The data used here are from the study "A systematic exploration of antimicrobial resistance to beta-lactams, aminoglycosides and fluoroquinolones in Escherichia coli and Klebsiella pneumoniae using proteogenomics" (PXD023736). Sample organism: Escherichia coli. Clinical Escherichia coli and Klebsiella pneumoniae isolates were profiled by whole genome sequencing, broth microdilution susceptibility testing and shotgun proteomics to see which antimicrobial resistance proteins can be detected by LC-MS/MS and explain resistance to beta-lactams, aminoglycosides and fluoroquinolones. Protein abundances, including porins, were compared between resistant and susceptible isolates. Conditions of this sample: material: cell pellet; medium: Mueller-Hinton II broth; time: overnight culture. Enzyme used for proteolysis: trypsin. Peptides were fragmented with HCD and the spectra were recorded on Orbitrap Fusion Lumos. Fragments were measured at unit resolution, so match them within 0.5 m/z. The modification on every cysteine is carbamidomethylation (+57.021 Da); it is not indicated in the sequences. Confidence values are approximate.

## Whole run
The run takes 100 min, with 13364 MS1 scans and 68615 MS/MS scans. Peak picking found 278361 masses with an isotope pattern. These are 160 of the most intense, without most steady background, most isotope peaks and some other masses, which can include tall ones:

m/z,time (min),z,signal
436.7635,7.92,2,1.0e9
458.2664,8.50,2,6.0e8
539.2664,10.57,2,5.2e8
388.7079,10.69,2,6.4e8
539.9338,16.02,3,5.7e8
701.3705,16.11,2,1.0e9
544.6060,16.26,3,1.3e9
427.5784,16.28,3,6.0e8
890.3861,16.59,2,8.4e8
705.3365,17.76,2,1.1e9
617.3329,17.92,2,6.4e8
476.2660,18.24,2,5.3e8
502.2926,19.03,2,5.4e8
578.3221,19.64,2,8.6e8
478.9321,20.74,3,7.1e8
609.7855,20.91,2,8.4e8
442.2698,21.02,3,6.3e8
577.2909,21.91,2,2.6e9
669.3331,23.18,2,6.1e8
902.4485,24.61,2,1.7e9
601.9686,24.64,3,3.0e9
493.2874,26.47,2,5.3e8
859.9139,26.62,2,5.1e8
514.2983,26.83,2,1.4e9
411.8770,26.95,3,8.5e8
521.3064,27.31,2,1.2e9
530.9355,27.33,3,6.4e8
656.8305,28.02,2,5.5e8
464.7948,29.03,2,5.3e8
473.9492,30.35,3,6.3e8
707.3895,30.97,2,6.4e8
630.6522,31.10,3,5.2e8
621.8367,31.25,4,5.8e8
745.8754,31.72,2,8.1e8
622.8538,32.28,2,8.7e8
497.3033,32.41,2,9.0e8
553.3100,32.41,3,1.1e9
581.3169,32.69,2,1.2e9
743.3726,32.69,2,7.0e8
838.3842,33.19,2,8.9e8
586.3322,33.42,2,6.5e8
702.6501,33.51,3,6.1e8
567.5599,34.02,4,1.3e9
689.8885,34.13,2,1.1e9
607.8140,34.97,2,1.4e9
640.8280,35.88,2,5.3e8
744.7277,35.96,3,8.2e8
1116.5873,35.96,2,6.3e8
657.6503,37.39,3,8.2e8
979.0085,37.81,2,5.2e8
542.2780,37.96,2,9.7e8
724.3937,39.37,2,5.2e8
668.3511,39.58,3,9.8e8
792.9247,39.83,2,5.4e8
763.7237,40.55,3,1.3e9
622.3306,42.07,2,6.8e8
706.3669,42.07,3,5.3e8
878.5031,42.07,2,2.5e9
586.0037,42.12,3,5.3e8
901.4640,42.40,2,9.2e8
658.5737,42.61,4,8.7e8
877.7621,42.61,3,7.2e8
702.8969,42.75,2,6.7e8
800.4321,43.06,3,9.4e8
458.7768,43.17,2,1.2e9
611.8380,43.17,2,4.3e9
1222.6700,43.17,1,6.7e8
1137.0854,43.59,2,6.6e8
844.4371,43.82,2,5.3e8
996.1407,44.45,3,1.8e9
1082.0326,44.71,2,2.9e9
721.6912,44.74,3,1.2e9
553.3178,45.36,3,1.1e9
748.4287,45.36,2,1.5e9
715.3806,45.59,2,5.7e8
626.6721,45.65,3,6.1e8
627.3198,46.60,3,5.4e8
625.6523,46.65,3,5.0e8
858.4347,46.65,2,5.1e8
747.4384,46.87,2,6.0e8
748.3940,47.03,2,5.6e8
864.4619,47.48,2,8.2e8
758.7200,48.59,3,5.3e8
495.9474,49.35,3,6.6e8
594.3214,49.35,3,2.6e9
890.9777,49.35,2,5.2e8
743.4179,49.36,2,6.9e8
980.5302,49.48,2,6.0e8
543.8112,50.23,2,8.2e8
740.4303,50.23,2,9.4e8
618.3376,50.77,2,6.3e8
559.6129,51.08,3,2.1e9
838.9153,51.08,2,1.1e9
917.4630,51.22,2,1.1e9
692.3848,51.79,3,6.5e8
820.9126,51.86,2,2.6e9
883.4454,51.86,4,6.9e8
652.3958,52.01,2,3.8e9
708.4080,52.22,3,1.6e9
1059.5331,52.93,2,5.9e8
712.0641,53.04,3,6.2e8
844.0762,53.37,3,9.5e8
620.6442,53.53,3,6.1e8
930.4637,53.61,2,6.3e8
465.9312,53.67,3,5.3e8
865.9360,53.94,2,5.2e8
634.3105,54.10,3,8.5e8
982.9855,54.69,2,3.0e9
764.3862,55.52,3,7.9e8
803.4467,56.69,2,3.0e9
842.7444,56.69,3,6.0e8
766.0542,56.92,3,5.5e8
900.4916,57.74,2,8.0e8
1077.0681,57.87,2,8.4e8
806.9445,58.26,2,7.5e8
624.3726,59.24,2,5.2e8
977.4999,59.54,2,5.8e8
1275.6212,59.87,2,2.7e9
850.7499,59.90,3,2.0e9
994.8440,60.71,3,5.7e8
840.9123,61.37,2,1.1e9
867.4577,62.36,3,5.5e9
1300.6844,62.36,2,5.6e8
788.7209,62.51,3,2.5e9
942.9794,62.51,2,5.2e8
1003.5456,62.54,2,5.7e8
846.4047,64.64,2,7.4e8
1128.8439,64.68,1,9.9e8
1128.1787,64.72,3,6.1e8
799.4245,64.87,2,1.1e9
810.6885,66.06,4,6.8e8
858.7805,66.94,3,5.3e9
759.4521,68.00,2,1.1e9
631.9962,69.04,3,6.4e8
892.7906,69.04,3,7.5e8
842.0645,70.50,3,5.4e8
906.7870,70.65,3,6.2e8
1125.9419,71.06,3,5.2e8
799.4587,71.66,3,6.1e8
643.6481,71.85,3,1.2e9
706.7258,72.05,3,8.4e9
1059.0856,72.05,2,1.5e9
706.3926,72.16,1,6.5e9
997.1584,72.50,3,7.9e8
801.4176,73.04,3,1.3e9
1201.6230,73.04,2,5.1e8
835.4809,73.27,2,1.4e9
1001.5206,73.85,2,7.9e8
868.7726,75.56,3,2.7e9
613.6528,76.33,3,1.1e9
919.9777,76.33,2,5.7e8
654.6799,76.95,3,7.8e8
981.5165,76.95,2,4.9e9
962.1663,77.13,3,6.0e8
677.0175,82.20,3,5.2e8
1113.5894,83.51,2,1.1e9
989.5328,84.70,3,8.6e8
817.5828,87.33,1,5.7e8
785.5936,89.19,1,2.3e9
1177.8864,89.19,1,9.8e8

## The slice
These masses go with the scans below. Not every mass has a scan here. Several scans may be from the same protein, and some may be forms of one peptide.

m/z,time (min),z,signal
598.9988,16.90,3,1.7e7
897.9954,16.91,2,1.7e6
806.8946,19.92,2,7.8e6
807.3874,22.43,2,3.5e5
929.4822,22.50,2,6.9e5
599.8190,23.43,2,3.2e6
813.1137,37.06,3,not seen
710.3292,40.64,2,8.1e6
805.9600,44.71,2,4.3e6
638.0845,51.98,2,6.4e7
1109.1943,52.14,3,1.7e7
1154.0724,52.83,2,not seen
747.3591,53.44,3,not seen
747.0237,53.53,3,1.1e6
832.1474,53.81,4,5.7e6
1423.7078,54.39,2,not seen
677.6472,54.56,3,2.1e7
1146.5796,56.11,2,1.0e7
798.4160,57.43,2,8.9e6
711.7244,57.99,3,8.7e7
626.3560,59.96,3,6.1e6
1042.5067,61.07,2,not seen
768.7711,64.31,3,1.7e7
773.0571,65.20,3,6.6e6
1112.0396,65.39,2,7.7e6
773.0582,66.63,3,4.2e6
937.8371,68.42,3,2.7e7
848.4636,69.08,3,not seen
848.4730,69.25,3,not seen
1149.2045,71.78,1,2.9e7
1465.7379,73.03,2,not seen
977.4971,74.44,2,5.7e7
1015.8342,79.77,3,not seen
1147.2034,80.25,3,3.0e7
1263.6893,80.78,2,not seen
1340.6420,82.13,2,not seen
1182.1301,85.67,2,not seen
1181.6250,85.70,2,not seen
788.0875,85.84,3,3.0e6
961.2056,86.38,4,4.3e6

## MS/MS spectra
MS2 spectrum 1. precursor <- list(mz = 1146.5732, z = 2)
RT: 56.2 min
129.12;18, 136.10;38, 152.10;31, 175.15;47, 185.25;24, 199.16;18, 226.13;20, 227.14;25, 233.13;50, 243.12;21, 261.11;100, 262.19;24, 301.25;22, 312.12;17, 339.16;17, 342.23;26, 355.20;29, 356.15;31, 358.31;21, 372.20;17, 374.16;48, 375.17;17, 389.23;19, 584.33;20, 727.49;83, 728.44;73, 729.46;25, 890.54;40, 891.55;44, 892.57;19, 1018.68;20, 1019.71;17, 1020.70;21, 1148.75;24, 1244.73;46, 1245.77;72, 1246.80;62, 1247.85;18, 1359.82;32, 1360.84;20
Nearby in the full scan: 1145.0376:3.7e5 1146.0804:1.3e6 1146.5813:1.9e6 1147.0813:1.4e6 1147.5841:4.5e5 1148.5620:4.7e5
Best candidate: EMLLDAMENPEKYPQLTIR via the M+1 peak
Posterior probability: 0.40
Alternatives: EMLLDAMEN(deam)PEKYPQLTIR (0.30); EMLLDAMENPEKYPQ(deam)LTIR (0.15); something else (0.15)
Protein: Formate acetyltransferase 1 (pflB, P09373)
Matched peaks (first sequence):
m/z 175.15: y1
m/z 389.23: y3
m/z 727.49: y6
m/z 890.54: y7
m/z 1018.68: y8
m/z 1244.73: y10
m/z 261.11: b2
m/z 374.16: b3
m/z 372.20: y3-NH3
m/z 243.12: b2-H2O
m/z 356.15: b3-H2O
m/z 584.33: b5-H2O
m/z 233.13: a2
m/z 136.10: imm Y
m/z 375.17: b3 13C

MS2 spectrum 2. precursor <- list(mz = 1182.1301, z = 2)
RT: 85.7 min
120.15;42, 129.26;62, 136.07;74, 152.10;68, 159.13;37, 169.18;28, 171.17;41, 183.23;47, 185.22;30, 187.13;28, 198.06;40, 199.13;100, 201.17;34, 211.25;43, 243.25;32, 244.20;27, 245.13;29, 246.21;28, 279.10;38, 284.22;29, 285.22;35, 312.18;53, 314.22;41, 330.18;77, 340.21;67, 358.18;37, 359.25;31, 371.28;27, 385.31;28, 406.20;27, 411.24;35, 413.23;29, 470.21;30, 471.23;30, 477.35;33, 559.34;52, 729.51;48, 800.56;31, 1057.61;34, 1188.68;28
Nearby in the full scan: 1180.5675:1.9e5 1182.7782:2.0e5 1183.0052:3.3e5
Best candidate: VVMM(ox)PLEASSLMGSIAGIAELVK via the M+1 peak
Posterior probability: 0.80
Alternatives: VVMMPLEASSLM(ox)GSIAGIAELVK via the M+1 peak (0.05); something else (0.15)
Protein: Protein QmcA (qmcA, P0AA55)
Matched peaks (first sequence):
m/z 246.21: y2
m/z 559.34: y5
m/z 729.51: y7
m/z 800.56: y8
m/z 1057.61: y11
m/z 1188.68: y12
m/z 199.13: b2
m/z 330.18: b3
m/z 477.35: b4
m/z 312.18: b3-H2O
m/z 171.17: a2

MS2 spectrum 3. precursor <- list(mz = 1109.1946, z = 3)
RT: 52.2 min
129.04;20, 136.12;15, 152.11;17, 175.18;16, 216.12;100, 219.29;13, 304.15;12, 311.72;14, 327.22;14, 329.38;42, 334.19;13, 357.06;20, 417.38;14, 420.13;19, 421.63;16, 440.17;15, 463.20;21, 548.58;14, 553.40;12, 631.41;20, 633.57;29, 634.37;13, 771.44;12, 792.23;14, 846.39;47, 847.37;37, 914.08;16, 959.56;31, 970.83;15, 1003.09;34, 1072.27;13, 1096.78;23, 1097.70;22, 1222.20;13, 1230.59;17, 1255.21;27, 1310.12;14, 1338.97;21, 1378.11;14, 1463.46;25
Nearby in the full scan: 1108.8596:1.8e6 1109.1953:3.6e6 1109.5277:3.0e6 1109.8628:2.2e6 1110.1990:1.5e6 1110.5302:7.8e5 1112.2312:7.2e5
Best candidate: TNLAGLMDGYFHHEASIEGGQHLNVNVMNR via the M+1 peak
Posterior probability: 0.90
Alternatives: none
Protein: Formate acetyltransferase 1 (pflB, P09373)
Matched peaks:
m/z 175.18: y1
m/z 420.13: y3
m/z 633.57: y5
m/z 846.39: y7
m/z 959.56: y8
m/z 1096.78: y9
m/z 1338.97: y12
m/z 1003.09: y18^2
m/z 1255.21: y22^2
m/z 1378.11: y24^2
m/z 1463.46: y26^2
m/z 216.12: b2
m/z 329.38: b3
m/z 440.17: b5-NH3
m/z 553.40: b6-NH3 or b15^3
m/z 136.12: imm Y
m/z 634.37: y5 13C

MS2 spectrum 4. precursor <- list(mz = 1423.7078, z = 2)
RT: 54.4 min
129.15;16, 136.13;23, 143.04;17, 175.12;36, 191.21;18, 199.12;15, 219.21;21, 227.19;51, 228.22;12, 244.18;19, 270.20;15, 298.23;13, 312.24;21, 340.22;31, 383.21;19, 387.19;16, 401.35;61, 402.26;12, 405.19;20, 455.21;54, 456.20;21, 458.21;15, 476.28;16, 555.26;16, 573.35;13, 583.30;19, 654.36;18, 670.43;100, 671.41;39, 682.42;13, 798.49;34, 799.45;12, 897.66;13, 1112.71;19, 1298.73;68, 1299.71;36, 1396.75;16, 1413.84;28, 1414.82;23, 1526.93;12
Best candidate: SMADAPEIDGAVYLN(deam)GETNVKPGDILR
Posterior probability: 0.85
Alternatives: something else (0.15)
Protein: Ribosomal protein uS12 methylthiotransferase RimO (rimO, P0AEI5)
Matched peaks:
m/z 175.12: y1
m/z 401.35: y3
m/z 670.43: y6
m/z 798.49: y7
m/z 897.66: y8
m/z 1112.71: y10
m/z 1298.73: y12
m/z 1413.84: y13
m/z 1526.93: y14
m/z 219.21: b2
m/z 405.19: b4
m/z 476.28: b5
m/z 270.20: y2-H2O
m/z 1396.75: y13-NH3
m/z 387.19: b4-H2O
m/z 458.21: b5-H2O
m/z 555.26: b6-H2O
m/z 191.21: a2
m/z 573.35: y5 or b6
m/z 136.13: imm Y
m/z 402.26: y3 13C
m/z 671.41: y6 13C
m/z 799.45: y7 13C
m/z 1299.71: y12 13C

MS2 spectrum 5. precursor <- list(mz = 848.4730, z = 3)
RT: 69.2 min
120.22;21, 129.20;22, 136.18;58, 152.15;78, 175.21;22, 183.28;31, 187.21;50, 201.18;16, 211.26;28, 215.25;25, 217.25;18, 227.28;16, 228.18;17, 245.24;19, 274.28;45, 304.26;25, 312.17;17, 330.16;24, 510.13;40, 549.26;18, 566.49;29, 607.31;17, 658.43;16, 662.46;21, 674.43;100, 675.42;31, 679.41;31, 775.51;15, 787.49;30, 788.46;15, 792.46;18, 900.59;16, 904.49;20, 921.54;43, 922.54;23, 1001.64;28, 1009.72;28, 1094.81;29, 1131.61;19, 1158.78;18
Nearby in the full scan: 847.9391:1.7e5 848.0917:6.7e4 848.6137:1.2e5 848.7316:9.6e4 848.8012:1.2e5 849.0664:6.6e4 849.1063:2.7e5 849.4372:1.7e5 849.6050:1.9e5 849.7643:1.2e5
Best candidate: QHNDAILEPLIAAGVTLLPNTSGAK
Posterior probability: 0.90
Alternatives: none
Protein: Thiazole synthase (thiG, P58263)
Matched peaks:
m/z 674.43: y7
m/z 787.49: y8
m/z 900.59: y9
m/z 1001.64: y10
m/z 679.41: b6
m/z 792.46: b7
m/z 921.54: b8
m/z 510.13: b9^2
m/z 1131.61: b10
m/z 566.49: b10^2
m/z 658.43: b12^2
m/z 129.20: y1-H2O
m/z 201.18: y2-NH3
m/z 549.26: b5-NH3
m/z 662.46: b6-NH3
m/z 775.51: b7-NH3
m/z 904.49: b8-NH3
m/z 675.42: y7 13C
m/z 788.46: y8 13C
m/z 922.54: b8 13C

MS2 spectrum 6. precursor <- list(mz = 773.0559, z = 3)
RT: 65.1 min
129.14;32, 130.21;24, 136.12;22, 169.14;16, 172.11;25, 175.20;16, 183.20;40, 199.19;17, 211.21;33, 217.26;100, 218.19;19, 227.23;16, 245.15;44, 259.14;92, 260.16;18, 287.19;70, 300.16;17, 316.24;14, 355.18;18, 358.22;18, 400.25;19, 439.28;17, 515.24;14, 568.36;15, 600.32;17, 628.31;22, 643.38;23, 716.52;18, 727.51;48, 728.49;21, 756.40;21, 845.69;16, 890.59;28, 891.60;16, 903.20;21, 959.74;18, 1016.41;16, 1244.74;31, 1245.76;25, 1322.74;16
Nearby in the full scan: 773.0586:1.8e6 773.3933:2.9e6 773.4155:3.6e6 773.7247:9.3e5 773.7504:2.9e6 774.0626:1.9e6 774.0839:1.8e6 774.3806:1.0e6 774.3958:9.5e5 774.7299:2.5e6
Best candidate: (+26)-EMLLDAMENPEKYPQLTIR
Posterior probability: 0.90
Alternatives: none
Protein: Formate acetyltransferase 1 (pflB, P09373)
Matched peaks:
m/z 175.20: y1
m/z 727.51: y6
m/z 890.59: y7
m/z 1244.74: y10
m/z 845.69: y14^2
m/z 903.20: y15^2
m/z 959.74: y16^2
m/z 1016.41: y17^2
m/z 287.19: b2
m/z 400.25: b3
m/z 628.31: b5
m/z 259.14: a2
m/z 600.32: a5
m/z 136.12: imm Y
m/z 728.49: y6 13C
m/z 891.60: y7 13C
m/z 1245.76: y10 13C

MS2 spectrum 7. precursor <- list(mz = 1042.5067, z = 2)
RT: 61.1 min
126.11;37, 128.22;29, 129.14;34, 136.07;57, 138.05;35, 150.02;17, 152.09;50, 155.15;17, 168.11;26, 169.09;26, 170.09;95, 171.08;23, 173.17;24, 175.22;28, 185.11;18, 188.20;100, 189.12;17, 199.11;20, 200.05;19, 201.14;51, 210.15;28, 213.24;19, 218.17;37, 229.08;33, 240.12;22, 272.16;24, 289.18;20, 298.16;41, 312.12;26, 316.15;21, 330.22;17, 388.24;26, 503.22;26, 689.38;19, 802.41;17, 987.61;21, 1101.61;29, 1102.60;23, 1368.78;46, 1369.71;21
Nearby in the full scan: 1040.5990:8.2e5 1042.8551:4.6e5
Best candidate: DISLGDDPGINGQLWDVNR
Posterior probability: 0.99
Alternatives: none
Protein: Cell division protein FtsP (ftsP, P26648)
Matched peaks:
m/z 175.22: y1
m/z 289.18: y2
m/z 388.24: y3
m/z 503.22: y4
m/z 689.38: y5
m/z 802.41: y6
m/z 987.61: y8
m/z 1101.61: y9
m/z 1368.78: y12
m/z 229.08: b2
m/z 316.15: b3
m/z 272.16: y2-NH3
m/z 298.16: b3-H2O
m/z 201.14: a2
m/z 1102.60: y9 13C
m/z 1369.71: y12 13C

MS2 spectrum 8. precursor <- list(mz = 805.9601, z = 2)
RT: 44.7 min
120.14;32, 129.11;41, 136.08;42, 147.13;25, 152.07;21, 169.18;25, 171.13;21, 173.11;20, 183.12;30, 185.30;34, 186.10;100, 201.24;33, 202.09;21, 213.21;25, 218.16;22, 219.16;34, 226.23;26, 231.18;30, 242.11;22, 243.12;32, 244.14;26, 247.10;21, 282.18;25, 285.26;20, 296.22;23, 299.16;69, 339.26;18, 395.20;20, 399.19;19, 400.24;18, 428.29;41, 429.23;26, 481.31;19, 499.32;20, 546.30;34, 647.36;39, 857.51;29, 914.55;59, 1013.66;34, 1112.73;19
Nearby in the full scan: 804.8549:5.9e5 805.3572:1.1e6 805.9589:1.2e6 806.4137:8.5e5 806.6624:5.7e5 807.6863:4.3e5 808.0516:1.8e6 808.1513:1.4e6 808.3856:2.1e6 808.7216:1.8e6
Best candidate: GQLVTVVGPITGAVDGK
Posterior probability: 0.99
Alternatives: none
Protein: Uncharacterized lipoprotein YeaY (yeaY, P0AA91)
Matched peaks:
m/z 147.13: y1
m/z 546.30: y6
m/z 647.36: y7
m/z 857.51: y9
m/z 914.55: y10
m/z 1013.66: y11
m/z 1112.73: y12
m/z 186.10: b2
m/z 299.16: b3
m/z 499.32: b5
m/z 129.11: y1-H2O
m/z 169.18: b2-NH3
m/z 282.18: b3-NH3
m/z 481.31: b5-H2O

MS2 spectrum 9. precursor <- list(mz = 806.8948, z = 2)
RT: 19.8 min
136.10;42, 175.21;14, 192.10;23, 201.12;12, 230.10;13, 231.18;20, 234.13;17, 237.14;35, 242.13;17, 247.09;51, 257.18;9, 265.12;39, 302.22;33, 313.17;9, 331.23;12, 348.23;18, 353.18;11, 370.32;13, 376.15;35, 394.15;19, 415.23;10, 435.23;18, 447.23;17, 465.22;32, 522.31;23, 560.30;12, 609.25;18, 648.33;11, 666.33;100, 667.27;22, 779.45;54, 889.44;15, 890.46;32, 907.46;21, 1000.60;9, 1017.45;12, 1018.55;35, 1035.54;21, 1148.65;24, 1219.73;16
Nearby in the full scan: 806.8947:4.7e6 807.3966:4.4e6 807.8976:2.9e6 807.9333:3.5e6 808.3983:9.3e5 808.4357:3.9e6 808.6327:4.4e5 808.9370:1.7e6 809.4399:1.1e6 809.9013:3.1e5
Best candidate: YTEALQQIGSSSNSK
Posterior probability: 0.99
Alternatives: none
Protein: Protein QmcA (qmcA, P0AA55)
Matched peaks:
m/z 234.13: y2
m/z 348.23: y3
m/z 435.23: y4
m/z 522.31: y5
m/z 609.25: y6
m/z 666.33: y7
m/z 779.45: y8
m/z 907.46: y9
m/z 1035.54: y10
m/z 1148.65: y11
m/z 1219.73: y12
m/z 265.12: b2
m/z 394.15: b3
m/z 465.22: b4
m/z 331.23: y3-NH3
m/z 648.33: y7-H2O
m/z 889.44: y9-H2O
m/z 890.46: y9-NH3
m/z 1017.45: y10-H2O
m/z 247.09: b2-H2O
m/z 376.15: b3-H2O
m/z 447.23: b4-H2O
m/z 560.30: b5-H2O
m/z 237.14: a2
m/z 667.27: y7 13C

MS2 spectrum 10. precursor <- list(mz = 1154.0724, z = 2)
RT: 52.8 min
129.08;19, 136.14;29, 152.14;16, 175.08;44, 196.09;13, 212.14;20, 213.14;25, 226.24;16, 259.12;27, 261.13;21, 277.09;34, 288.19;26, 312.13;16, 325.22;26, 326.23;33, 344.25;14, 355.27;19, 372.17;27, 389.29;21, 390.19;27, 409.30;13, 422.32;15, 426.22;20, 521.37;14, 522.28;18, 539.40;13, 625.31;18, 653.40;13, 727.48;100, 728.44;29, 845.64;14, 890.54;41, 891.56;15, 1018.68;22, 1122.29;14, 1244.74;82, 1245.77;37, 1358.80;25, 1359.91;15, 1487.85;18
Compared with scan 6, this peptide measures about 10.02 Da lighter. Recurring here: scan 6's y1, y6, y7, y10 and y14^2. Shifted by that mass: that scan's b2 to 277.09, b3 to 390.19.
Best candidate: EM(ox)LLDAMENPEKYPQLTIR
Posterior probability: 0.99
Alternatives: none
Protein: Formate acetyltransferase 1 (pflB, P09373)
Matched peaks:
m/z 175.08: y1
m/z 288.19: y2
m/z 389.29: y3
m/z 727.48: y6
m/z 890.54: y7
m/z 1018.68: y8
m/z 1244.74: y10
m/z 1358.80: y11
m/z 1487.85: y12
m/z 845.64: y14^2
m/z 277.09: b2
m/z 390.19: b3
m/z 259.12: b2-H2O
m/z 372.17: b3-H2O
m/z 136.14: imm Y
m/z 728.44: y6 13C
m/z 891.56: y7 13C
m/z 1245.77: y10 13C
m/z 1359.91: y11 13C

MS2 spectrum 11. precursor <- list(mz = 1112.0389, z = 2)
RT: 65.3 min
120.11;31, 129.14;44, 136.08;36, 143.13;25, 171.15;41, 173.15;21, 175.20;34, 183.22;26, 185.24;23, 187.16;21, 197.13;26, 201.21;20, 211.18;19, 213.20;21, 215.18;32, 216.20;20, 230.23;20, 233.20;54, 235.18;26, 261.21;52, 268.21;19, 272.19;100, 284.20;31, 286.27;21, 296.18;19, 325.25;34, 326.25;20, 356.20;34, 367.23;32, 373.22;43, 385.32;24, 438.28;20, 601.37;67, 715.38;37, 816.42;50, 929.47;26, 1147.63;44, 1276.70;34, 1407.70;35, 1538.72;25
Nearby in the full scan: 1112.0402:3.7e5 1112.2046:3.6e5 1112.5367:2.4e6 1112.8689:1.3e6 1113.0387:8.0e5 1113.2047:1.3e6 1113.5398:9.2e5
Best candidate: AVITATQMMESMITNPMPTR
Posterior probability: 0.99
Alternatives: none
Protein: Pyruvate kinase II (pykA, P21599)
Matched peaks:
m/z 175.20: y1
m/z 373.22: y3
m/z 601.37: y5
m/z 715.38: y6
m/z 1147.63: y10
m/z 1276.70: y11
m/z 1407.70: y12
m/z 1538.72: y13
m/z 171.15: b2
m/z 284.20: b3
m/z 385.32: b4
m/z 356.20: y3-NH3
m/z 367.23: b4-H2O
m/z 438.28: b5-H2O
m/z 143.13: a2
m/z 816.42: y7 or b8
m/z 929.47: y8 or b9-H2O

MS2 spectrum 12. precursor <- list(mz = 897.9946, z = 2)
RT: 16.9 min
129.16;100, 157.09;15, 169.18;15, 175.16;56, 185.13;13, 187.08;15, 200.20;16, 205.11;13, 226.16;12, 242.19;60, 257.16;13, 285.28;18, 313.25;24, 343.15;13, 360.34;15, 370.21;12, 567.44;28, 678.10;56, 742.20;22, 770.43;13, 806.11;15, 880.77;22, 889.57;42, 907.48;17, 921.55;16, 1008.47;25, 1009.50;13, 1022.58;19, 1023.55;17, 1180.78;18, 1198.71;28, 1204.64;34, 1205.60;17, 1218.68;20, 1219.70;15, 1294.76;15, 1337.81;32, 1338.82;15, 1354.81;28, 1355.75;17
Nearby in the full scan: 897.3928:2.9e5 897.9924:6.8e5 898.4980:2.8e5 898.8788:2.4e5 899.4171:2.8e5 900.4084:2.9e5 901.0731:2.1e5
Best candidate: ALGAKPQINAEEEIRR
Posterior probability: 0.90
Alternatives: none
Protein: NH(3)-dependent NAD(+) synthetase (nadE, P18843)
Matched peaks:
m/z 175.16: y1
m/z 1354.81: y11
m/z 678.10: y11^2
m/z 742.20: y12^2
m/z 806.11: y14^2
m/z 185.13: b2
m/z 242.19: b3
m/z 313.25: b4
m/z 1337.81: y11-NH3
m/z 1204.64: b12-H2O
m/z 285.28: a4
m/z 157.09: a2 or y1-H2O
m/z 1205.60: b12-H2O 13C
m/z 1338.82: y11-NH3 13C
m/z 1355.75: y11 13C

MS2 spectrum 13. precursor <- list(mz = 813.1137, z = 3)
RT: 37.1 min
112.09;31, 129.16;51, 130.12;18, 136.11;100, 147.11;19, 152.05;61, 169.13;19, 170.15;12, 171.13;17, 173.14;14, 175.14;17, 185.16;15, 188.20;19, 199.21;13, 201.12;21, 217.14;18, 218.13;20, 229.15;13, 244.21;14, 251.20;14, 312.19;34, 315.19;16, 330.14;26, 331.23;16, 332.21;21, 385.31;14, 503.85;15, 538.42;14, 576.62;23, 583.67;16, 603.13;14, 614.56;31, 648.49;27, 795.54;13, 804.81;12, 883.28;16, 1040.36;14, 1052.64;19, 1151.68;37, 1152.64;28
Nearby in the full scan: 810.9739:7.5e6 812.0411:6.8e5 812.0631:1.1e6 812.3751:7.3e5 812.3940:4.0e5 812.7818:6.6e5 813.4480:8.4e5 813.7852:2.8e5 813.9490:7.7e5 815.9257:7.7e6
Best candidate: unidentified

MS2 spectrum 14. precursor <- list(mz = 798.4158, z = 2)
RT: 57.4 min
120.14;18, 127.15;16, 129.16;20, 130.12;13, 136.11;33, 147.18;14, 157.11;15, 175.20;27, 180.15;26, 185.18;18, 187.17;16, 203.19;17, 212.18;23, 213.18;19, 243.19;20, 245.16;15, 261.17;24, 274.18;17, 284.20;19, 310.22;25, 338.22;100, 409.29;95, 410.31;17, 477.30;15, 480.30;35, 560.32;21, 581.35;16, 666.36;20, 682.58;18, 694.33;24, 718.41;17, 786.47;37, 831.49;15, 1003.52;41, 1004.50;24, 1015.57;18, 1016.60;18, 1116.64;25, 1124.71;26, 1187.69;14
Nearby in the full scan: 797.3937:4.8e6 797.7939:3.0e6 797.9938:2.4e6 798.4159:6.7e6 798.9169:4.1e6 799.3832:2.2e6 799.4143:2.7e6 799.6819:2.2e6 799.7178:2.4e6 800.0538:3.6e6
Best candidate: (pyro)-QLLAALGCPEHLYK
Posterior probability: 0.99
Alternatives: none
Protein: a variant or close relative of NH(3)-dependent NAD(+) synthetase (nadE, P18843)
Matched peaks:
m/z 147.18: y1
m/z 560.32: y4
m/z 786.47: y6
m/z 1003.52: y8
m/z 1116.64: y9
m/z 1187.69: y10
m/z 338.22: b3
m/z 409.29: b4
m/z 480.30: b5
m/z 129.16: y1-H2O
m/z 310.22: y2 or a3
m/z 136.11: imm Y
m/z 410.31: b4 13C
m/z 1004.50: y8 13C

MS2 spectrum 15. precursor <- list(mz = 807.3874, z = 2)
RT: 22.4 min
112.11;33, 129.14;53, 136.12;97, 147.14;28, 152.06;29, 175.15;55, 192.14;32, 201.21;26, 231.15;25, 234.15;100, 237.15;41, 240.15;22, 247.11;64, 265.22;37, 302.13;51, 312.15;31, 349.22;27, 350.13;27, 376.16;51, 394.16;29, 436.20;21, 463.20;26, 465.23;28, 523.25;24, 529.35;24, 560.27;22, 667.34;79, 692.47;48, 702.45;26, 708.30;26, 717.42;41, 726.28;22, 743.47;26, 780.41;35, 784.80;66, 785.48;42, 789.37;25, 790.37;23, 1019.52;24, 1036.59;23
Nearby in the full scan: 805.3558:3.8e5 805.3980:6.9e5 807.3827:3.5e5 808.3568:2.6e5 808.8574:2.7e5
Compared with scan 9, this peptide measures about 0.99 Da heavier. The peaks in common include scan 9's b2, b3, b4 and y2.
Best candidate: YTEALQQIGSSSN(deam)SK
Posterior probability: 0.99
Alternatives: none
Protein: Protein QmcA (qmcA, P0AA55)
Matched peaks:
m/z 147.14: y1
m/z 234.15: y2
m/z 349.22: y3
m/z 436.20: y4
m/z 523.25: y5
m/z 667.34: y7
m/z 780.41: y8
m/z 1036.59: y10
m/z 265.22: b2
m/z 394.16: b3
m/z 465.23: b4
m/z 129.14: y1-H2O
m/z 1019.52: y10-NH3
m/z 247.11: b2-H2O
m/z 376.16: b3-H2O
m/z 560.27: b5-H2O
m/z 237.15: a2

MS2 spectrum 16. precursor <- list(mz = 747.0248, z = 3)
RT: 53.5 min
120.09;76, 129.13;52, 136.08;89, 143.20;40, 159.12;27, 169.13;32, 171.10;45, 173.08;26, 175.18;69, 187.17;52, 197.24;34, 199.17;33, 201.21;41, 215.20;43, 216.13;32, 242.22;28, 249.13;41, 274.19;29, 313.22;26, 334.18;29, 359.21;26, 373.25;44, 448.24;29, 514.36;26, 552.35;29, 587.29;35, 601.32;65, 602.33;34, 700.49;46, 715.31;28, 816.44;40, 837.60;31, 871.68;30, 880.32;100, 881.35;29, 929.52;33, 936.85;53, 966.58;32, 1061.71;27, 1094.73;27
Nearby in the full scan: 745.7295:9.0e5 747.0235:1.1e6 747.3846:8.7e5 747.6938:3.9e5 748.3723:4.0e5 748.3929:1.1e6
Best candidate: AVITATQMM(ox)ESMITNPMPTR
Posterior probability: 0.30
Alternatives: AVITATQM(ox)MESMITNPMPTR (0.30); AVITATQMMESM(ox)ITNPMPTR (0.30)
Protein: Pyruvate kinase II (pykA, P21599)
Matched peaks (first sequence):
m/z 175.18: y1
m/z 373.25: y3
m/z 187.17: y3^2
m/z 601.32: y5
m/z 715.31: y6
m/z 929.52: y8
m/z 171.10: b2
m/z 143.20: a2
m/z 816.44: y7 or b8
m/z 602.33: y5 13C

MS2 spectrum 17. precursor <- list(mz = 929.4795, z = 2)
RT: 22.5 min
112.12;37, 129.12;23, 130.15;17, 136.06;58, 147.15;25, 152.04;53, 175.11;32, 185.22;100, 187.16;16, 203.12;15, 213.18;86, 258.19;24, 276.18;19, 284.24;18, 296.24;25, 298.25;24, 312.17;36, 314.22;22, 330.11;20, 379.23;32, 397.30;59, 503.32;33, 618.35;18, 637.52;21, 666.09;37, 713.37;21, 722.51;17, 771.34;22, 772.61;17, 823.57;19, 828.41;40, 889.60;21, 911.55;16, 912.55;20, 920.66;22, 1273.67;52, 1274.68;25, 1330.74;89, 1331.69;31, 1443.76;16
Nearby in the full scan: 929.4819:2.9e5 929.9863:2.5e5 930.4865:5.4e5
Best candidate: IVTTLGPATDRDN(deam)NLEK
Posterior probability: 0.95
Alternatives: none
Protein: Pyruvate kinase II (pykA, P21599)
Matched peaks:
m/z 147.15: y1
m/z 276.18: y2
m/z 503.32: y4
m/z 618.35: y5
m/z 889.60: y7
m/z 1273.67: y11
m/z 637.52: y11^2
m/z 1330.74: y12
m/z 666.09: y12^2
m/z 1443.76: y13
m/z 722.51: y13^2
m/z 823.57: y15^2
m/z 213.18: b2
m/z 314.22: b3
m/z 129.12: y1-H2O
m/z 258.19: y2-H2O
m/z 713.37: y13-H2O^2
m/z 296.24: b3-H2O
m/z 397.30: b4-H2O
m/z 185.22: a2
m/z 920.66: parent-H2O^2
m/z 1274.68: y11 13C
m/z 1331.69: y12 13C

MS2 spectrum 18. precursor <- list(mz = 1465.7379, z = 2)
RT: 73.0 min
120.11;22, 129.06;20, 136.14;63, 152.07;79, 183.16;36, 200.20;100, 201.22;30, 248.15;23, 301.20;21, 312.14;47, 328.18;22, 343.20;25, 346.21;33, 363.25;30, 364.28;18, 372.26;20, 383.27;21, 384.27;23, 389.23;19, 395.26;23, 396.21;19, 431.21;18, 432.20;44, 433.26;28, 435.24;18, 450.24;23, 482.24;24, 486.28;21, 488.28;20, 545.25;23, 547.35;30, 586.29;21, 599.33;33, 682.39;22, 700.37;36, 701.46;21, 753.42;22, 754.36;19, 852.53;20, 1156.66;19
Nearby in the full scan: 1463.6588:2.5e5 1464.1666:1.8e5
Best candidate: AQYSIAGMTSGVVVGTDHAAEAITGFFTK via the M+1 peak
Posterior probability: 0.90
Alternatives: none
Protein: NH(3)-dependent NAD(+) synthetase (nadE, P18843)
Matched peaks:
m/z 248.15: y2
m/z 395.26: y3
m/z 599.33: y5
m/z 700.37: y6
m/z 200.20: b2
m/z 363.25: b3
m/z 450.24: b4
m/z 129.06: y1-H2O
m/z 682.39: y6-H2O
m/z 183.16: b2-NH3
m/z 346.21: b3-NH3
m/z 432.20: b4-H2O
m/z 545.25: b5-H2O
m/z 120.11: imm F
m/z 136.14: imm Y
m/z 701.46: y6 13C

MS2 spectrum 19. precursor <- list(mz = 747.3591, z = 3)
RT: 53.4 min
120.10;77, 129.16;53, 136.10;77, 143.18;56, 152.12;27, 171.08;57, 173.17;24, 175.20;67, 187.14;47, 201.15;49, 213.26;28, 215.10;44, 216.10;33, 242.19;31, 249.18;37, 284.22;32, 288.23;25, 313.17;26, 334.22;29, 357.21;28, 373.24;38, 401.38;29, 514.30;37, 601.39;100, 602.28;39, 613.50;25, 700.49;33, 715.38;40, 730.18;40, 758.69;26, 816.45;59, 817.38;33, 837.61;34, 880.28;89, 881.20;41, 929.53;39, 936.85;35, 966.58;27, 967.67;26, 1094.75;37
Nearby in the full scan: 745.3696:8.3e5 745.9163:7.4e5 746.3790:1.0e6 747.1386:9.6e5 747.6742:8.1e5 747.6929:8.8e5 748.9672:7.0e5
Best candidate: AVITATQMM(ox)ESMITNPMPTR via the M+1 peak
Posterior probability: 0.30
Alternatives: AVITATQM(ox)MESMITNPMPTR via the M+1 peak (0.30); AVITATQMMESM(ox)ITNPMPTR via the M+1 peak (0.25)
Protein: Pyruvate kinase II (pykA, P21599)
Matched peaks (first sequence):
m/z 175.20: y1
m/z 373.24: y3
m/z 187.14: y3^2
m/z 601.39: y5
m/z 715.38: y6
m/z 929.53: y8
m/z 171.08: b2
m/z 284.22: b3
m/z 143.18: a2
m/z 357.21: a4
m/z 816.45: y7 or b8
m/z 602.28: y5 13C

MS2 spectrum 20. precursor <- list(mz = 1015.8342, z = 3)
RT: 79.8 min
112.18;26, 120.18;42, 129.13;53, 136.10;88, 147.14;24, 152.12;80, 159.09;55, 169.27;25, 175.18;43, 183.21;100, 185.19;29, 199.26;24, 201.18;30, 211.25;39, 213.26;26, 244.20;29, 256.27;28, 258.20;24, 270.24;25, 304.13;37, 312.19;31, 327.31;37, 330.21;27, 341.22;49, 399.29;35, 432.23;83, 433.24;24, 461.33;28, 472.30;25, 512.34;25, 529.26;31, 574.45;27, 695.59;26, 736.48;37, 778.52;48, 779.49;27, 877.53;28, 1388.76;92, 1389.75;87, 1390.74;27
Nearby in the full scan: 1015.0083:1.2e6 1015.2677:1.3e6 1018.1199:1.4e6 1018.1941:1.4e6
Best candidate: DKGYLMSGDLVIVTQGDVMSTVGSTNTTR
Posterior probability: 0.60
Alternatives: IVQQPGETWFARTQEDSREWPETVR (0.05); something else (0.35)
Protein: Pyruvate kinase II (pykA, P21599), if the peptide is right
Matched peaks (first sequence):
m/z 175.18: y1
m/z 736.48: y7
m/z 512.34: y10^2
m/z 877.53: y17^2
m/z 244.20: b2
m/z 258.20: y2-H2O
m/z 574.45: y5-H2O
m/z 136.10: imm Y

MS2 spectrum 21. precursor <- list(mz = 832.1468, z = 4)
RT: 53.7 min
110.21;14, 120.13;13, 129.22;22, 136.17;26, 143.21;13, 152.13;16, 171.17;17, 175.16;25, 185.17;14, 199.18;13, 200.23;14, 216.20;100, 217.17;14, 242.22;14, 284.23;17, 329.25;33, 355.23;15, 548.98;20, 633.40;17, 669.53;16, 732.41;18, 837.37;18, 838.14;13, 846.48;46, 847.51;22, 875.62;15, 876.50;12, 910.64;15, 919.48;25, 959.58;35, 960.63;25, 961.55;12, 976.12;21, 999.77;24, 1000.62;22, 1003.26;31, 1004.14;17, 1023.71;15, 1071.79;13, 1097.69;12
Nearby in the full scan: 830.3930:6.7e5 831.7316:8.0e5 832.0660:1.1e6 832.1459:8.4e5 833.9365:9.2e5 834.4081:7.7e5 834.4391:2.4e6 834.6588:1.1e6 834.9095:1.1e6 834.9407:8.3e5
Best candidate: TNLAGLMDGYFHHEASIEGGQHLNVNVMNR via the M+1 peak
Posterior probability: 0.85
Alternatives: something else (0.15)
Protein: Formate acetyltransferase 1 (pflB, P09373)
Matched peaks:
m/z 175.16: y1
m/z 633.40: y5
m/z 732.41: y6
m/z 846.48: y7
m/z 959.58: y8
m/z 548.98: y9^2
m/z 1003.26: y18^2
m/z 1071.79: y19^2
m/z 837.37: y22^3
m/z 875.62: y23^3
m/z 919.48: y24^3
m/z 976.12: y26^3
m/z 999.77: y27^3
m/z 216.20: b2
m/z 329.25: b3
m/z 199.18: b2-NH3
m/z 110.21: imm H
m/z 120.13: imm F
m/z 136.17: imm Y
m/z 847.51: y7 13C
m/z 960.63: y8 13C

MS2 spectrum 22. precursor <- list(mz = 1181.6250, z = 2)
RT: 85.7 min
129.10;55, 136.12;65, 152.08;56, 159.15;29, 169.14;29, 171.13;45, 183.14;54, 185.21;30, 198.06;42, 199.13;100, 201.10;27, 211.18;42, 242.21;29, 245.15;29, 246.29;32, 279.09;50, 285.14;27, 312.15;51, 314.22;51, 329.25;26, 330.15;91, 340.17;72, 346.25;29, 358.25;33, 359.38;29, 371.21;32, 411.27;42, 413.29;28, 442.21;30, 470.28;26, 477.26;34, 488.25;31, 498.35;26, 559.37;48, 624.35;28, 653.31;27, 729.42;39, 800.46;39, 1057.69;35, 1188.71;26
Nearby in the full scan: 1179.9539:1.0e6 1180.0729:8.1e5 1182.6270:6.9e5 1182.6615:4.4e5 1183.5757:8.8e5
Best candidate: VVMM(ox)PLEASSLMGSIAGIAELVK
Posterior probability: 0.50
Alternatives: VVM(ox)MPLEASSLMGSIAGIAELVK (0.45)
Protein: Protein QmcA (qmcA, P0AA55)
Matched peaks (first sequence):
m/z 246.29: y2
m/z 488.25: y4
m/z 559.37: y5
m/z 729.42: y7
m/z 800.46: y8
m/z 1057.69: y11
m/z 1188.71: y12
m/z 199.13: b2
m/z 330.15: b3
m/z 477.26: b4
m/z 129.10: y1-H2O
m/z 470.28: y4-H2O
m/z 312.15: b3-H2O
m/z 171.13: a2

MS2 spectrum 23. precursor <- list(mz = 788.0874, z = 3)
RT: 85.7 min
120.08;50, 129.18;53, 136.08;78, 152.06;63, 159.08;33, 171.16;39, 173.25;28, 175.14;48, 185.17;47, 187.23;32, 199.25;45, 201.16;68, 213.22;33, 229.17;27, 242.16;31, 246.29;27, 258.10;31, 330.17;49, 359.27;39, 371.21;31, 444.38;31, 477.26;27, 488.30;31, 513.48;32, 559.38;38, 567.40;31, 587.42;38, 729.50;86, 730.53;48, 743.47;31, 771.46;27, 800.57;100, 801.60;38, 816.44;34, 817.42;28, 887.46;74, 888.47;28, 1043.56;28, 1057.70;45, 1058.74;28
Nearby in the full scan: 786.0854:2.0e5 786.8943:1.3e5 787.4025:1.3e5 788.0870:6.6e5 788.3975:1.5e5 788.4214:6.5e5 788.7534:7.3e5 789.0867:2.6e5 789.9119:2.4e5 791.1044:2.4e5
Best candidate: VVMM(ox)PLEASSLMGSIAGIAELVK
Posterior probability: 0.85
Alternatives: VVM(ox)MPLEASSLMGSIAGIAELVK (0.10)
Protein: Protein QmcA (qmcA, P0AA55)
Matched peaks (first sequence):
m/z 246.29: y2
m/z 359.27: y3
m/z 488.30: y4
m/z 559.38: y5
m/z 729.50: y7
m/z 800.57: y8
m/z 1057.70: y11
m/z 199.25: b2
m/z 330.17: b3
m/z 477.26: b4
m/z 816.44: b7
m/z 887.46: b8
m/z 129.18: y1-H2O
m/z 229.17: y2-NH3
m/z 1043.56: b10-H2O
m/z 171.16: a2
m/z 730.53: y7 13C
m/z 801.60: y8 13C
m/z 888.47: b8 13C
m/z 1058.74: y11 13C

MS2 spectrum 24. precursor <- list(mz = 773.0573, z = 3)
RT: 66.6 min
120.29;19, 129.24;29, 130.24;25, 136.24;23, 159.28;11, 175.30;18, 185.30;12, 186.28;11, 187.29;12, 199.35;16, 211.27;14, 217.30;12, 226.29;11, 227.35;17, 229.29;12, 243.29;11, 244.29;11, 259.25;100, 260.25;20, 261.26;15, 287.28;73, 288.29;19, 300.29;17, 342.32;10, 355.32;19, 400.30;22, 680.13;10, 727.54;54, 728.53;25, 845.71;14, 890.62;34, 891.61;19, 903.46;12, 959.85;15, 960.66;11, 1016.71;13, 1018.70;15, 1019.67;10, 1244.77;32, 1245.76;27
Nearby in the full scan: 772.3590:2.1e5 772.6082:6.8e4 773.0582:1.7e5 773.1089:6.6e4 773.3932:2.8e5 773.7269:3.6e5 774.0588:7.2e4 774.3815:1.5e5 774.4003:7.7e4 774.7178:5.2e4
The same precursor as scan 6. Recurring here: scan 6's b2, b3, y1, y6, y7, y10, y14^2 and y16^2.
Best candidate: (+26)-EMLLDAMENPEKYPQLTIR
Posterior probability: 0.80
Alternatives: something else (0.20)
Protein: Formate acetyltransferase 1 (pflB, P09373), if the peptide is right
Matched peaks:
m/z 175.30: y1
m/z 288.29: y2
m/z 727.54: y6
m/z 890.62: y7
m/z 1018.70: y8
m/z 1244.77: y10
m/z 680.13: y11^2
m/z 845.71: y14^2
m/z 959.85: y16^2
m/z 287.28: b2
m/z 400.30: b3
m/z 259.25: a2
m/z 136.24: imm Y
m/z 728.53: y6 13C
m/z 891.61: y7 13C
m/z 1019.67: y8 13C
m/z 1245.76: y10 13C

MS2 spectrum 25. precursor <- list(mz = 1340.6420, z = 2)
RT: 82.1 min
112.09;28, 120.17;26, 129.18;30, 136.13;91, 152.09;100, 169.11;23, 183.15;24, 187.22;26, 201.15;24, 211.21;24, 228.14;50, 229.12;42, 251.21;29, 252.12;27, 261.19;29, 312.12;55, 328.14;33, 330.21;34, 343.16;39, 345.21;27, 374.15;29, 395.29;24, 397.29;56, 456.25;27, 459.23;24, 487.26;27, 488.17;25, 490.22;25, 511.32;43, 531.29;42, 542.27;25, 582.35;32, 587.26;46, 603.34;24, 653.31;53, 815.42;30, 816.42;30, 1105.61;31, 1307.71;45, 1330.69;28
Best candidate: LDVQFDNVEEAIAMSAMYAANHLK
Posterior probability: 0.90
Alternatives: none
Protein: Pyruvate kinase II (pykA, P21599)
Matched peaks:
m/z 397.29: y3
m/z 511.32: y4
m/z 582.35: y5
m/z 653.31: y6
m/z 816.42: y7
m/z 1105.61: y10
m/z 1307.71: y12
m/z 328.14: b3
m/z 456.25: b4
m/z 603.34: b5
m/z 129.18: y1-H2O
m/z 211.21: b2-H2O
m/z 815.42: b7-NH3
m/z 201.15: a2
m/z 120.17: imm F
m/z 136.13: imm Y

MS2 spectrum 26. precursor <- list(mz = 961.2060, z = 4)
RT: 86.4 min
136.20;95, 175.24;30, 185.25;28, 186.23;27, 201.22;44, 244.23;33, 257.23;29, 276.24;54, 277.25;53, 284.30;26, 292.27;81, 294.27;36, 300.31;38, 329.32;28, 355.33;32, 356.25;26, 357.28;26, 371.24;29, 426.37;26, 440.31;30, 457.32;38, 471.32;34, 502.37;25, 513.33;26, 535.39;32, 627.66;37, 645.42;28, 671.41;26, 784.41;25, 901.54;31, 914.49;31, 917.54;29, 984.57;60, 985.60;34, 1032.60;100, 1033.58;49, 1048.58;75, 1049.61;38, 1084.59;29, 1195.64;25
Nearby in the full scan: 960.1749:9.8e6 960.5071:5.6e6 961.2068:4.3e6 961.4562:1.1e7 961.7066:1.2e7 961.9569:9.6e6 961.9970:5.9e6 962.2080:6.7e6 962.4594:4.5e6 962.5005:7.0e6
Best candidate: AEVMDVANAVLDGTDAVM(ox)LSAETAAGQYPSETVAAMAR
Posterior probability: 0.30
Alternatives: AEVMDVANAVLDGTDAVMLSAETAAGQYPSETVAAM(ox)AR (0.25); something else (0.45)
Protein: Pyruvate kinase II (pykA, P21599), if the peptide is right
Matched peaks (first sequence):
m/z 175.24: y1
m/z 1032.60: y10
m/z 1195.64: y11
m/z 201.22: b2
m/z 300.31: b3
m/z 645.42: b6
m/z 901.54: b9
m/z 502.37: y5-NH3
m/z 917.54: y9-H2O
m/z 136.20: imm Y
m/z 1033.58: y10 13C

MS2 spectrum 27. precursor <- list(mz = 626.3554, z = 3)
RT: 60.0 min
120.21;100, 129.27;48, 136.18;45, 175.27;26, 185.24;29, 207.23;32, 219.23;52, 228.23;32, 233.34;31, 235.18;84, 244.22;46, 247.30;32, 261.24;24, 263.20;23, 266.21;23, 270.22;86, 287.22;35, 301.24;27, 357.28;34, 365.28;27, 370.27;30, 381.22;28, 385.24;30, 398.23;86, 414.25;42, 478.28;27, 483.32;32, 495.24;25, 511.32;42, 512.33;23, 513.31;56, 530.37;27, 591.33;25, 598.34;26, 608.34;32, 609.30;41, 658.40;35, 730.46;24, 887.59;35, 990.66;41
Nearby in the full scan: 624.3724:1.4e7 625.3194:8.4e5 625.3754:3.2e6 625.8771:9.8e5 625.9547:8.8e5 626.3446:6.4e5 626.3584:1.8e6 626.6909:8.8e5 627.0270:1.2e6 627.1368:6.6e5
Best candidate: VFLNIGDKFLLDANLGK
Posterior probability: 0.60
Alternatives: something else (0.40)
Protein: Pyruvate kinase II (pykA, P21599), if the peptide is right
Matched peaks:
m/z 730.46: y7
m/z 990.66: y9
m/z 247.30: b2
m/z 887.59: b8
m/z 219.23: a2
m/z 120.21: imm F

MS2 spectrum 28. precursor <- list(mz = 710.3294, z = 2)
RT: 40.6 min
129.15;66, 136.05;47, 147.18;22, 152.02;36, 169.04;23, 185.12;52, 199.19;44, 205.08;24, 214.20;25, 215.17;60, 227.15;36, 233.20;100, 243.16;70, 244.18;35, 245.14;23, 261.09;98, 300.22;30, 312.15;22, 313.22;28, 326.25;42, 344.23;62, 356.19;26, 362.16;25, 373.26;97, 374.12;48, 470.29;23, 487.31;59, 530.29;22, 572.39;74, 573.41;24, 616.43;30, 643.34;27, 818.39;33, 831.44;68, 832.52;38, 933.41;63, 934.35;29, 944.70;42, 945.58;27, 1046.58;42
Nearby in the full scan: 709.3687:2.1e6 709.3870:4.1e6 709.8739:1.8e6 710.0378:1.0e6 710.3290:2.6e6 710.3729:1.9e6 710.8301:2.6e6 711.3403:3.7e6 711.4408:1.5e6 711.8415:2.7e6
Best candidate: EMLLDAMENPEK
Posterior probability: 0.99
Alternatives: none
Protein: Formate acetyltransferase 1 (pflB, P09373)
Matched peaks:
m/z 147.18: y1
m/z 373.26: y3
m/z 616.43: y5
m/z 818.39: y7
m/z 933.41: y8
m/z 1046.58: y9
m/z 261.09: b2
m/z 129.15: y1-H2O
m/z 243.16: b2-H2O
m/z 233.20: a2
m/z 356.19: b3-H2O or y3-NH3
m/z 470.29: y4-NH3 or b4-NH3
m/z 487.31: y4 or b4
m/z 934.35: y8 13C

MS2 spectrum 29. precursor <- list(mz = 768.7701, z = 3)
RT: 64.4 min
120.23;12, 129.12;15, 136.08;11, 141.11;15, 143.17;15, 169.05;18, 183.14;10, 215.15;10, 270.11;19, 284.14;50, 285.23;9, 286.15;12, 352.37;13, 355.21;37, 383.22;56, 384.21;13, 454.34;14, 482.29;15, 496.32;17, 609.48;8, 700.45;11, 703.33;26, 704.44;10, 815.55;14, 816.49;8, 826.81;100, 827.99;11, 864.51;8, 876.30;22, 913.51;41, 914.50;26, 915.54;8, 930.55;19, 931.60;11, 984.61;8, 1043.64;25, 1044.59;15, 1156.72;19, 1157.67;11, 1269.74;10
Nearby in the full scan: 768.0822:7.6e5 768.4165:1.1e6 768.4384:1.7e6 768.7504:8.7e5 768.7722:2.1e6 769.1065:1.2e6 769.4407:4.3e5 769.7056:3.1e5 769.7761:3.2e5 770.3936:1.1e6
Best candidate: GLPADVVPGDILLLDDGRVQLK via the M+1 peak
Posterior probability: 0.90
Alternatives: none
Protein: Pyruvate kinase II (pykA, P21599)
Matched peaks:
m/z 700.45: y6
m/z 815.55: y7
m/z 930.55: y8
m/z 1043.64: y9
m/z 1156.72: y10
m/z 1269.74: y11
m/z 826.81: y15^2
m/z 876.30: y16^2
m/z 454.34: b5
m/z 129.12: y1-H2O
m/z 913.51: y8-NH3
m/z 143.17: a2
m/z 816.49: y7 13C
m/z 914.50: y8-NH3 13C
m/z 931.60: y8 13C
m/z 1044.59: y9 13C
m/z 1157.67: y10 13C

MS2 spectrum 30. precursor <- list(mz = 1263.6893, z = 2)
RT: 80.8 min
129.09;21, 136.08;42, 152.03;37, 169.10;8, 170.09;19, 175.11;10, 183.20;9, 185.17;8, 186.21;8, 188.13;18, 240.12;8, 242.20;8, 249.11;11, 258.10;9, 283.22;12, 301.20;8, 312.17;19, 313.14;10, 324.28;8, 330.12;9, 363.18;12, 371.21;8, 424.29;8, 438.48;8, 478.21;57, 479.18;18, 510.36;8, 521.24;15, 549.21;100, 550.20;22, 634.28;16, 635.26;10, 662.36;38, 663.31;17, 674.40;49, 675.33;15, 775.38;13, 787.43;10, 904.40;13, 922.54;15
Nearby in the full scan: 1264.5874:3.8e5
Relative to scan 5, this peptide measures about 17.03 Da lighter. The peaks in common include scan 5's y7 and y8. Shifted by that mass: scan 5's b6 to 662.36, b7 to 775.38, b8 to 904.40.
Best candidate: (pyro)-QHNDAILEPLIAAGVTLLPNTSGAK
Posterior probability: 0.90
Alternatives: none
Protein: Thiazole synthase (thiG, P58263)
Matched peaks:
m/z 674.40: y7
m/z 787.43: y8
m/z 249.11: b2
m/z 363.18: b3
m/z 478.21: b4
m/z 549.21: b5
m/z 662.36: b6
m/z 775.38: b7
m/z 904.40: b8
m/z 129.09: y1-H2O
m/z 258.10: y3-NH3
m/z 521.24: a5
m/z 634.28: a6
m/z 479.18: b4 13C
m/z 550.20: b5 13C
m/z 663.31: b6 13C
m/z 675.33: y7 13C

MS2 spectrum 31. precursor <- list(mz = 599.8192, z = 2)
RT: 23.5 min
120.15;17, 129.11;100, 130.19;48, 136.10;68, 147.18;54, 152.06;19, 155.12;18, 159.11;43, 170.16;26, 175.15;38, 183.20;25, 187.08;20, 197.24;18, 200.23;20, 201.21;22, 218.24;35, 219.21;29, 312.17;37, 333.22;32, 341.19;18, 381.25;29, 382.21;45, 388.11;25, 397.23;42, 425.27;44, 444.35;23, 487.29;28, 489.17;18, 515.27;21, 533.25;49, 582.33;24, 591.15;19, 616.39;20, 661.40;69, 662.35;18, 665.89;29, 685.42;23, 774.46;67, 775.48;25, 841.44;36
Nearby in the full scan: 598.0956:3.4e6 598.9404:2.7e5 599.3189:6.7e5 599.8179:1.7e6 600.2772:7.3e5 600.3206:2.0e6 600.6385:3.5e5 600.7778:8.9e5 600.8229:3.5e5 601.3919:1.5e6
Best candidate: (pyro)-QAEILKAEGEK
Posterior probability: 0.99
Alternatives: none
Protein: Protein QmcA (qmcA, P0AA55)
Matched peaks:
m/z 147.18: y1
m/z 333.22: y3
m/z 533.25: y5
m/z 661.40: y6
m/z 774.46: y7
m/z 183.20: b2
m/z 312.17: b3
m/z 425.27: b4
m/z 129.11: y1-H2O
m/z 515.27: y5-H2O
m/z 155.12: a2
m/z 397.23: a4
m/z 444.35: y8^2 or y4-H2O
m/z 591.15: parent-H2O^2
m/z 662.35: y6 13C
m/z 775.48: y7 13C

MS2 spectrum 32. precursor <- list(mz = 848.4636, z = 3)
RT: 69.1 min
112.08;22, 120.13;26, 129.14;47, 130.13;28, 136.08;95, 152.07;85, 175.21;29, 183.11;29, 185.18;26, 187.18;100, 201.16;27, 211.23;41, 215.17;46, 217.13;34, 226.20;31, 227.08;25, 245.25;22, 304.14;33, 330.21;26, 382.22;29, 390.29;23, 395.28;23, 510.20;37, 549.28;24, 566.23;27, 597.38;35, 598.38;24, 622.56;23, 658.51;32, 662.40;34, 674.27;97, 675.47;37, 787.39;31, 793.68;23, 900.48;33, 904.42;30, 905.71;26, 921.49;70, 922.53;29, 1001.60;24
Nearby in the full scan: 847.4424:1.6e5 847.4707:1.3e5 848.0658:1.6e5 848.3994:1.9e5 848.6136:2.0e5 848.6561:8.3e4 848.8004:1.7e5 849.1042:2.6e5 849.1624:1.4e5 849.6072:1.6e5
Same precursor as scan 5 and at about the same time. The peaks in common include that scan's b8, b9^2, b12^2, y7, y8, y9 and y10.
Best candidate: QHNDAILEPLIAAGVTLLPNTSGAK
Posterior probability: 0.90
Alternatives: none
Protein: Thiazole synthase (thiG, P58263)
Matched peaks:
m/z 674.27: y7
m/z 787.39: y8
m/z 900.48: y9
m/z 1001.60: y10
m/z 566.23: b5
m/z 921.49: b8
m/z 510.20: b9^2
m/z 658.51: b12^2
m/z 129.14: y1-H2O
m/z 201.16: y2-NH3
m/z 549.28: b5-NH3
m/z 904.42: b8-NH3
m/z 675.47: y7 13C
m/z 922.53: b8 13C

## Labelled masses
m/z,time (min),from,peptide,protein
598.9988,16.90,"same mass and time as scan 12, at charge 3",ALGAKPQINAEEEIRR,nadE
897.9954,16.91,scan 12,ALGAKPQINAEEEIRR,nadE
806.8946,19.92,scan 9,YTEALQQIGSSSNSK,qmcA
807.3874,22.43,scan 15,YTEALQQIGSSSN(deam)SK,qmcA
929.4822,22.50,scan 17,IVTTLGPATDRDN(deam)NLEK,pykA
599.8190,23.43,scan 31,(pyro)-QAEILKAEGEK,qmcA
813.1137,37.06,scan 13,no label,-
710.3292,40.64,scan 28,EMLLDAMENPEK,pflB
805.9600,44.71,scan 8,GQLVTVVGPITGAVDGK,yeaY
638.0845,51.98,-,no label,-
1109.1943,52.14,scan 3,TNLAGLMDGYFHHEASIEGGQHLNVNVMNR via the M+1 peak,pflB
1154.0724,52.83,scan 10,EM(ox)LLDAMENPEKYPQLTIR,pflB
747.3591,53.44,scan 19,AVITATQMM(ox)ESMITNPMPTR via the M+1 peak (site uncertain),pykA
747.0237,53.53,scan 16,AVITATQMM(ox)ESMITNPMPTR (site uncertain),pykA
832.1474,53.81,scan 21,TNLAGLMDGYFHHEASIEGGQHLNVNVMNR via the M+1 peak,pflB
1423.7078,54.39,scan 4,SMADAPEIDGAVYLN(deam)GETNVKPGDILR,rimO
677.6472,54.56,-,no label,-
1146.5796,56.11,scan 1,EMLLDAMENPEKYPQLTIR via the M+1 peak (modification uncertain),pflB
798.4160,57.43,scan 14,(pyro)-QLLAALGCPEHLYK,a variant or close relative of nadE
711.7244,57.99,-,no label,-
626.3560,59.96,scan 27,VFLNIGDKFLLDANLGK (uncertain),"pykA, if the peptide is right"
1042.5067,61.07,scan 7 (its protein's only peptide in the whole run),DISLGDDPGINGQLWDVNR,ftsP (rests on one peptide)
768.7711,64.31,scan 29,GLPADVVPGDILLLDDGRVQLK via the M+1 peak,pykA
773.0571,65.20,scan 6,(+26)-EMLLDAMENPEKYPQLTIR,pflB
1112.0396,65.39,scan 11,AVITATQMMESMITNPMPTR,pykA
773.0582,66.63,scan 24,(+26)-EMLLDAMENPEKYPQLTIR (uncertain),"pflB, if the peptide is right"
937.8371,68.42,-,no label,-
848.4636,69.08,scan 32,QHNDAILEPLIAAGVTLLPNTSGAK,thiG
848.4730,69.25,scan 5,QHNDAILEPLIAAGVTLLPNTSGAK,thiG
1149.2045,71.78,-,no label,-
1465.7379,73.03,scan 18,AQYSIAGMTSGVVVGTDHAAEAITGFFTK via the M+1 peak,nadE
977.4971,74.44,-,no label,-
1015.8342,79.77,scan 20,DKGYLMSGDLVIVTQGDVMSTVGSTNTTR (uncertain),"pykA, if the peptide is right"
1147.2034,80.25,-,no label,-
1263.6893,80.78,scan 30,(pyro)-QHNDAILEPLIAAGVTLLPNTSGAK,thiG
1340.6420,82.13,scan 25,LDVQFDNVEEAIAMSAMYAANHLK,pykA
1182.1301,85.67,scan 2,VVMM(ox)PLEASSLMGSIAGIAELVK via the M+1 peak (site uncertain),qmcA
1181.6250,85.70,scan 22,VVMM(ox)PLEASSLMGSIAGIAELVK (site uncertain),qmcA
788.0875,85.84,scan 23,VVMM(ox)PLEASSLMGSIAGIAELVK (site uncertain),qmcA
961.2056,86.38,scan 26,AEVMDVANAVLDGTDAVM(ox)LSAETAAGQYPSETVAAMAR (only a guess),"pykA, if the peptide is right"

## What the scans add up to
- Scans 1, 3, 6, 10, 21 and 28: 3 peptides of Formate acetyltransferase 1 (pflB, P09373). These scans cover residues 684-732 of its 760 residues. Scan 24 may belong here too.
- Scans 2, 9, 15, 22, 23 and 31: 3 peptides of Protein QmcA (qmcA, P0AA55). These scans cover residues 194-204 and 259-296 of its 305 residues.
- Scans 11, 16, 17, 19, 25 and 29: 4 peptides of Pyruvate kinase II (pykA, P21599). These scans cover residues 10-26, 116-137, 279-298 and 354-377 of its 480 residues. Scans 20, 26 and 27 may belong here too.
- Scans 12, 14 and 18: 3 peptides of NH(3)-dependent NAD(+) synthetase (nadE, P18843) or of its close relatives.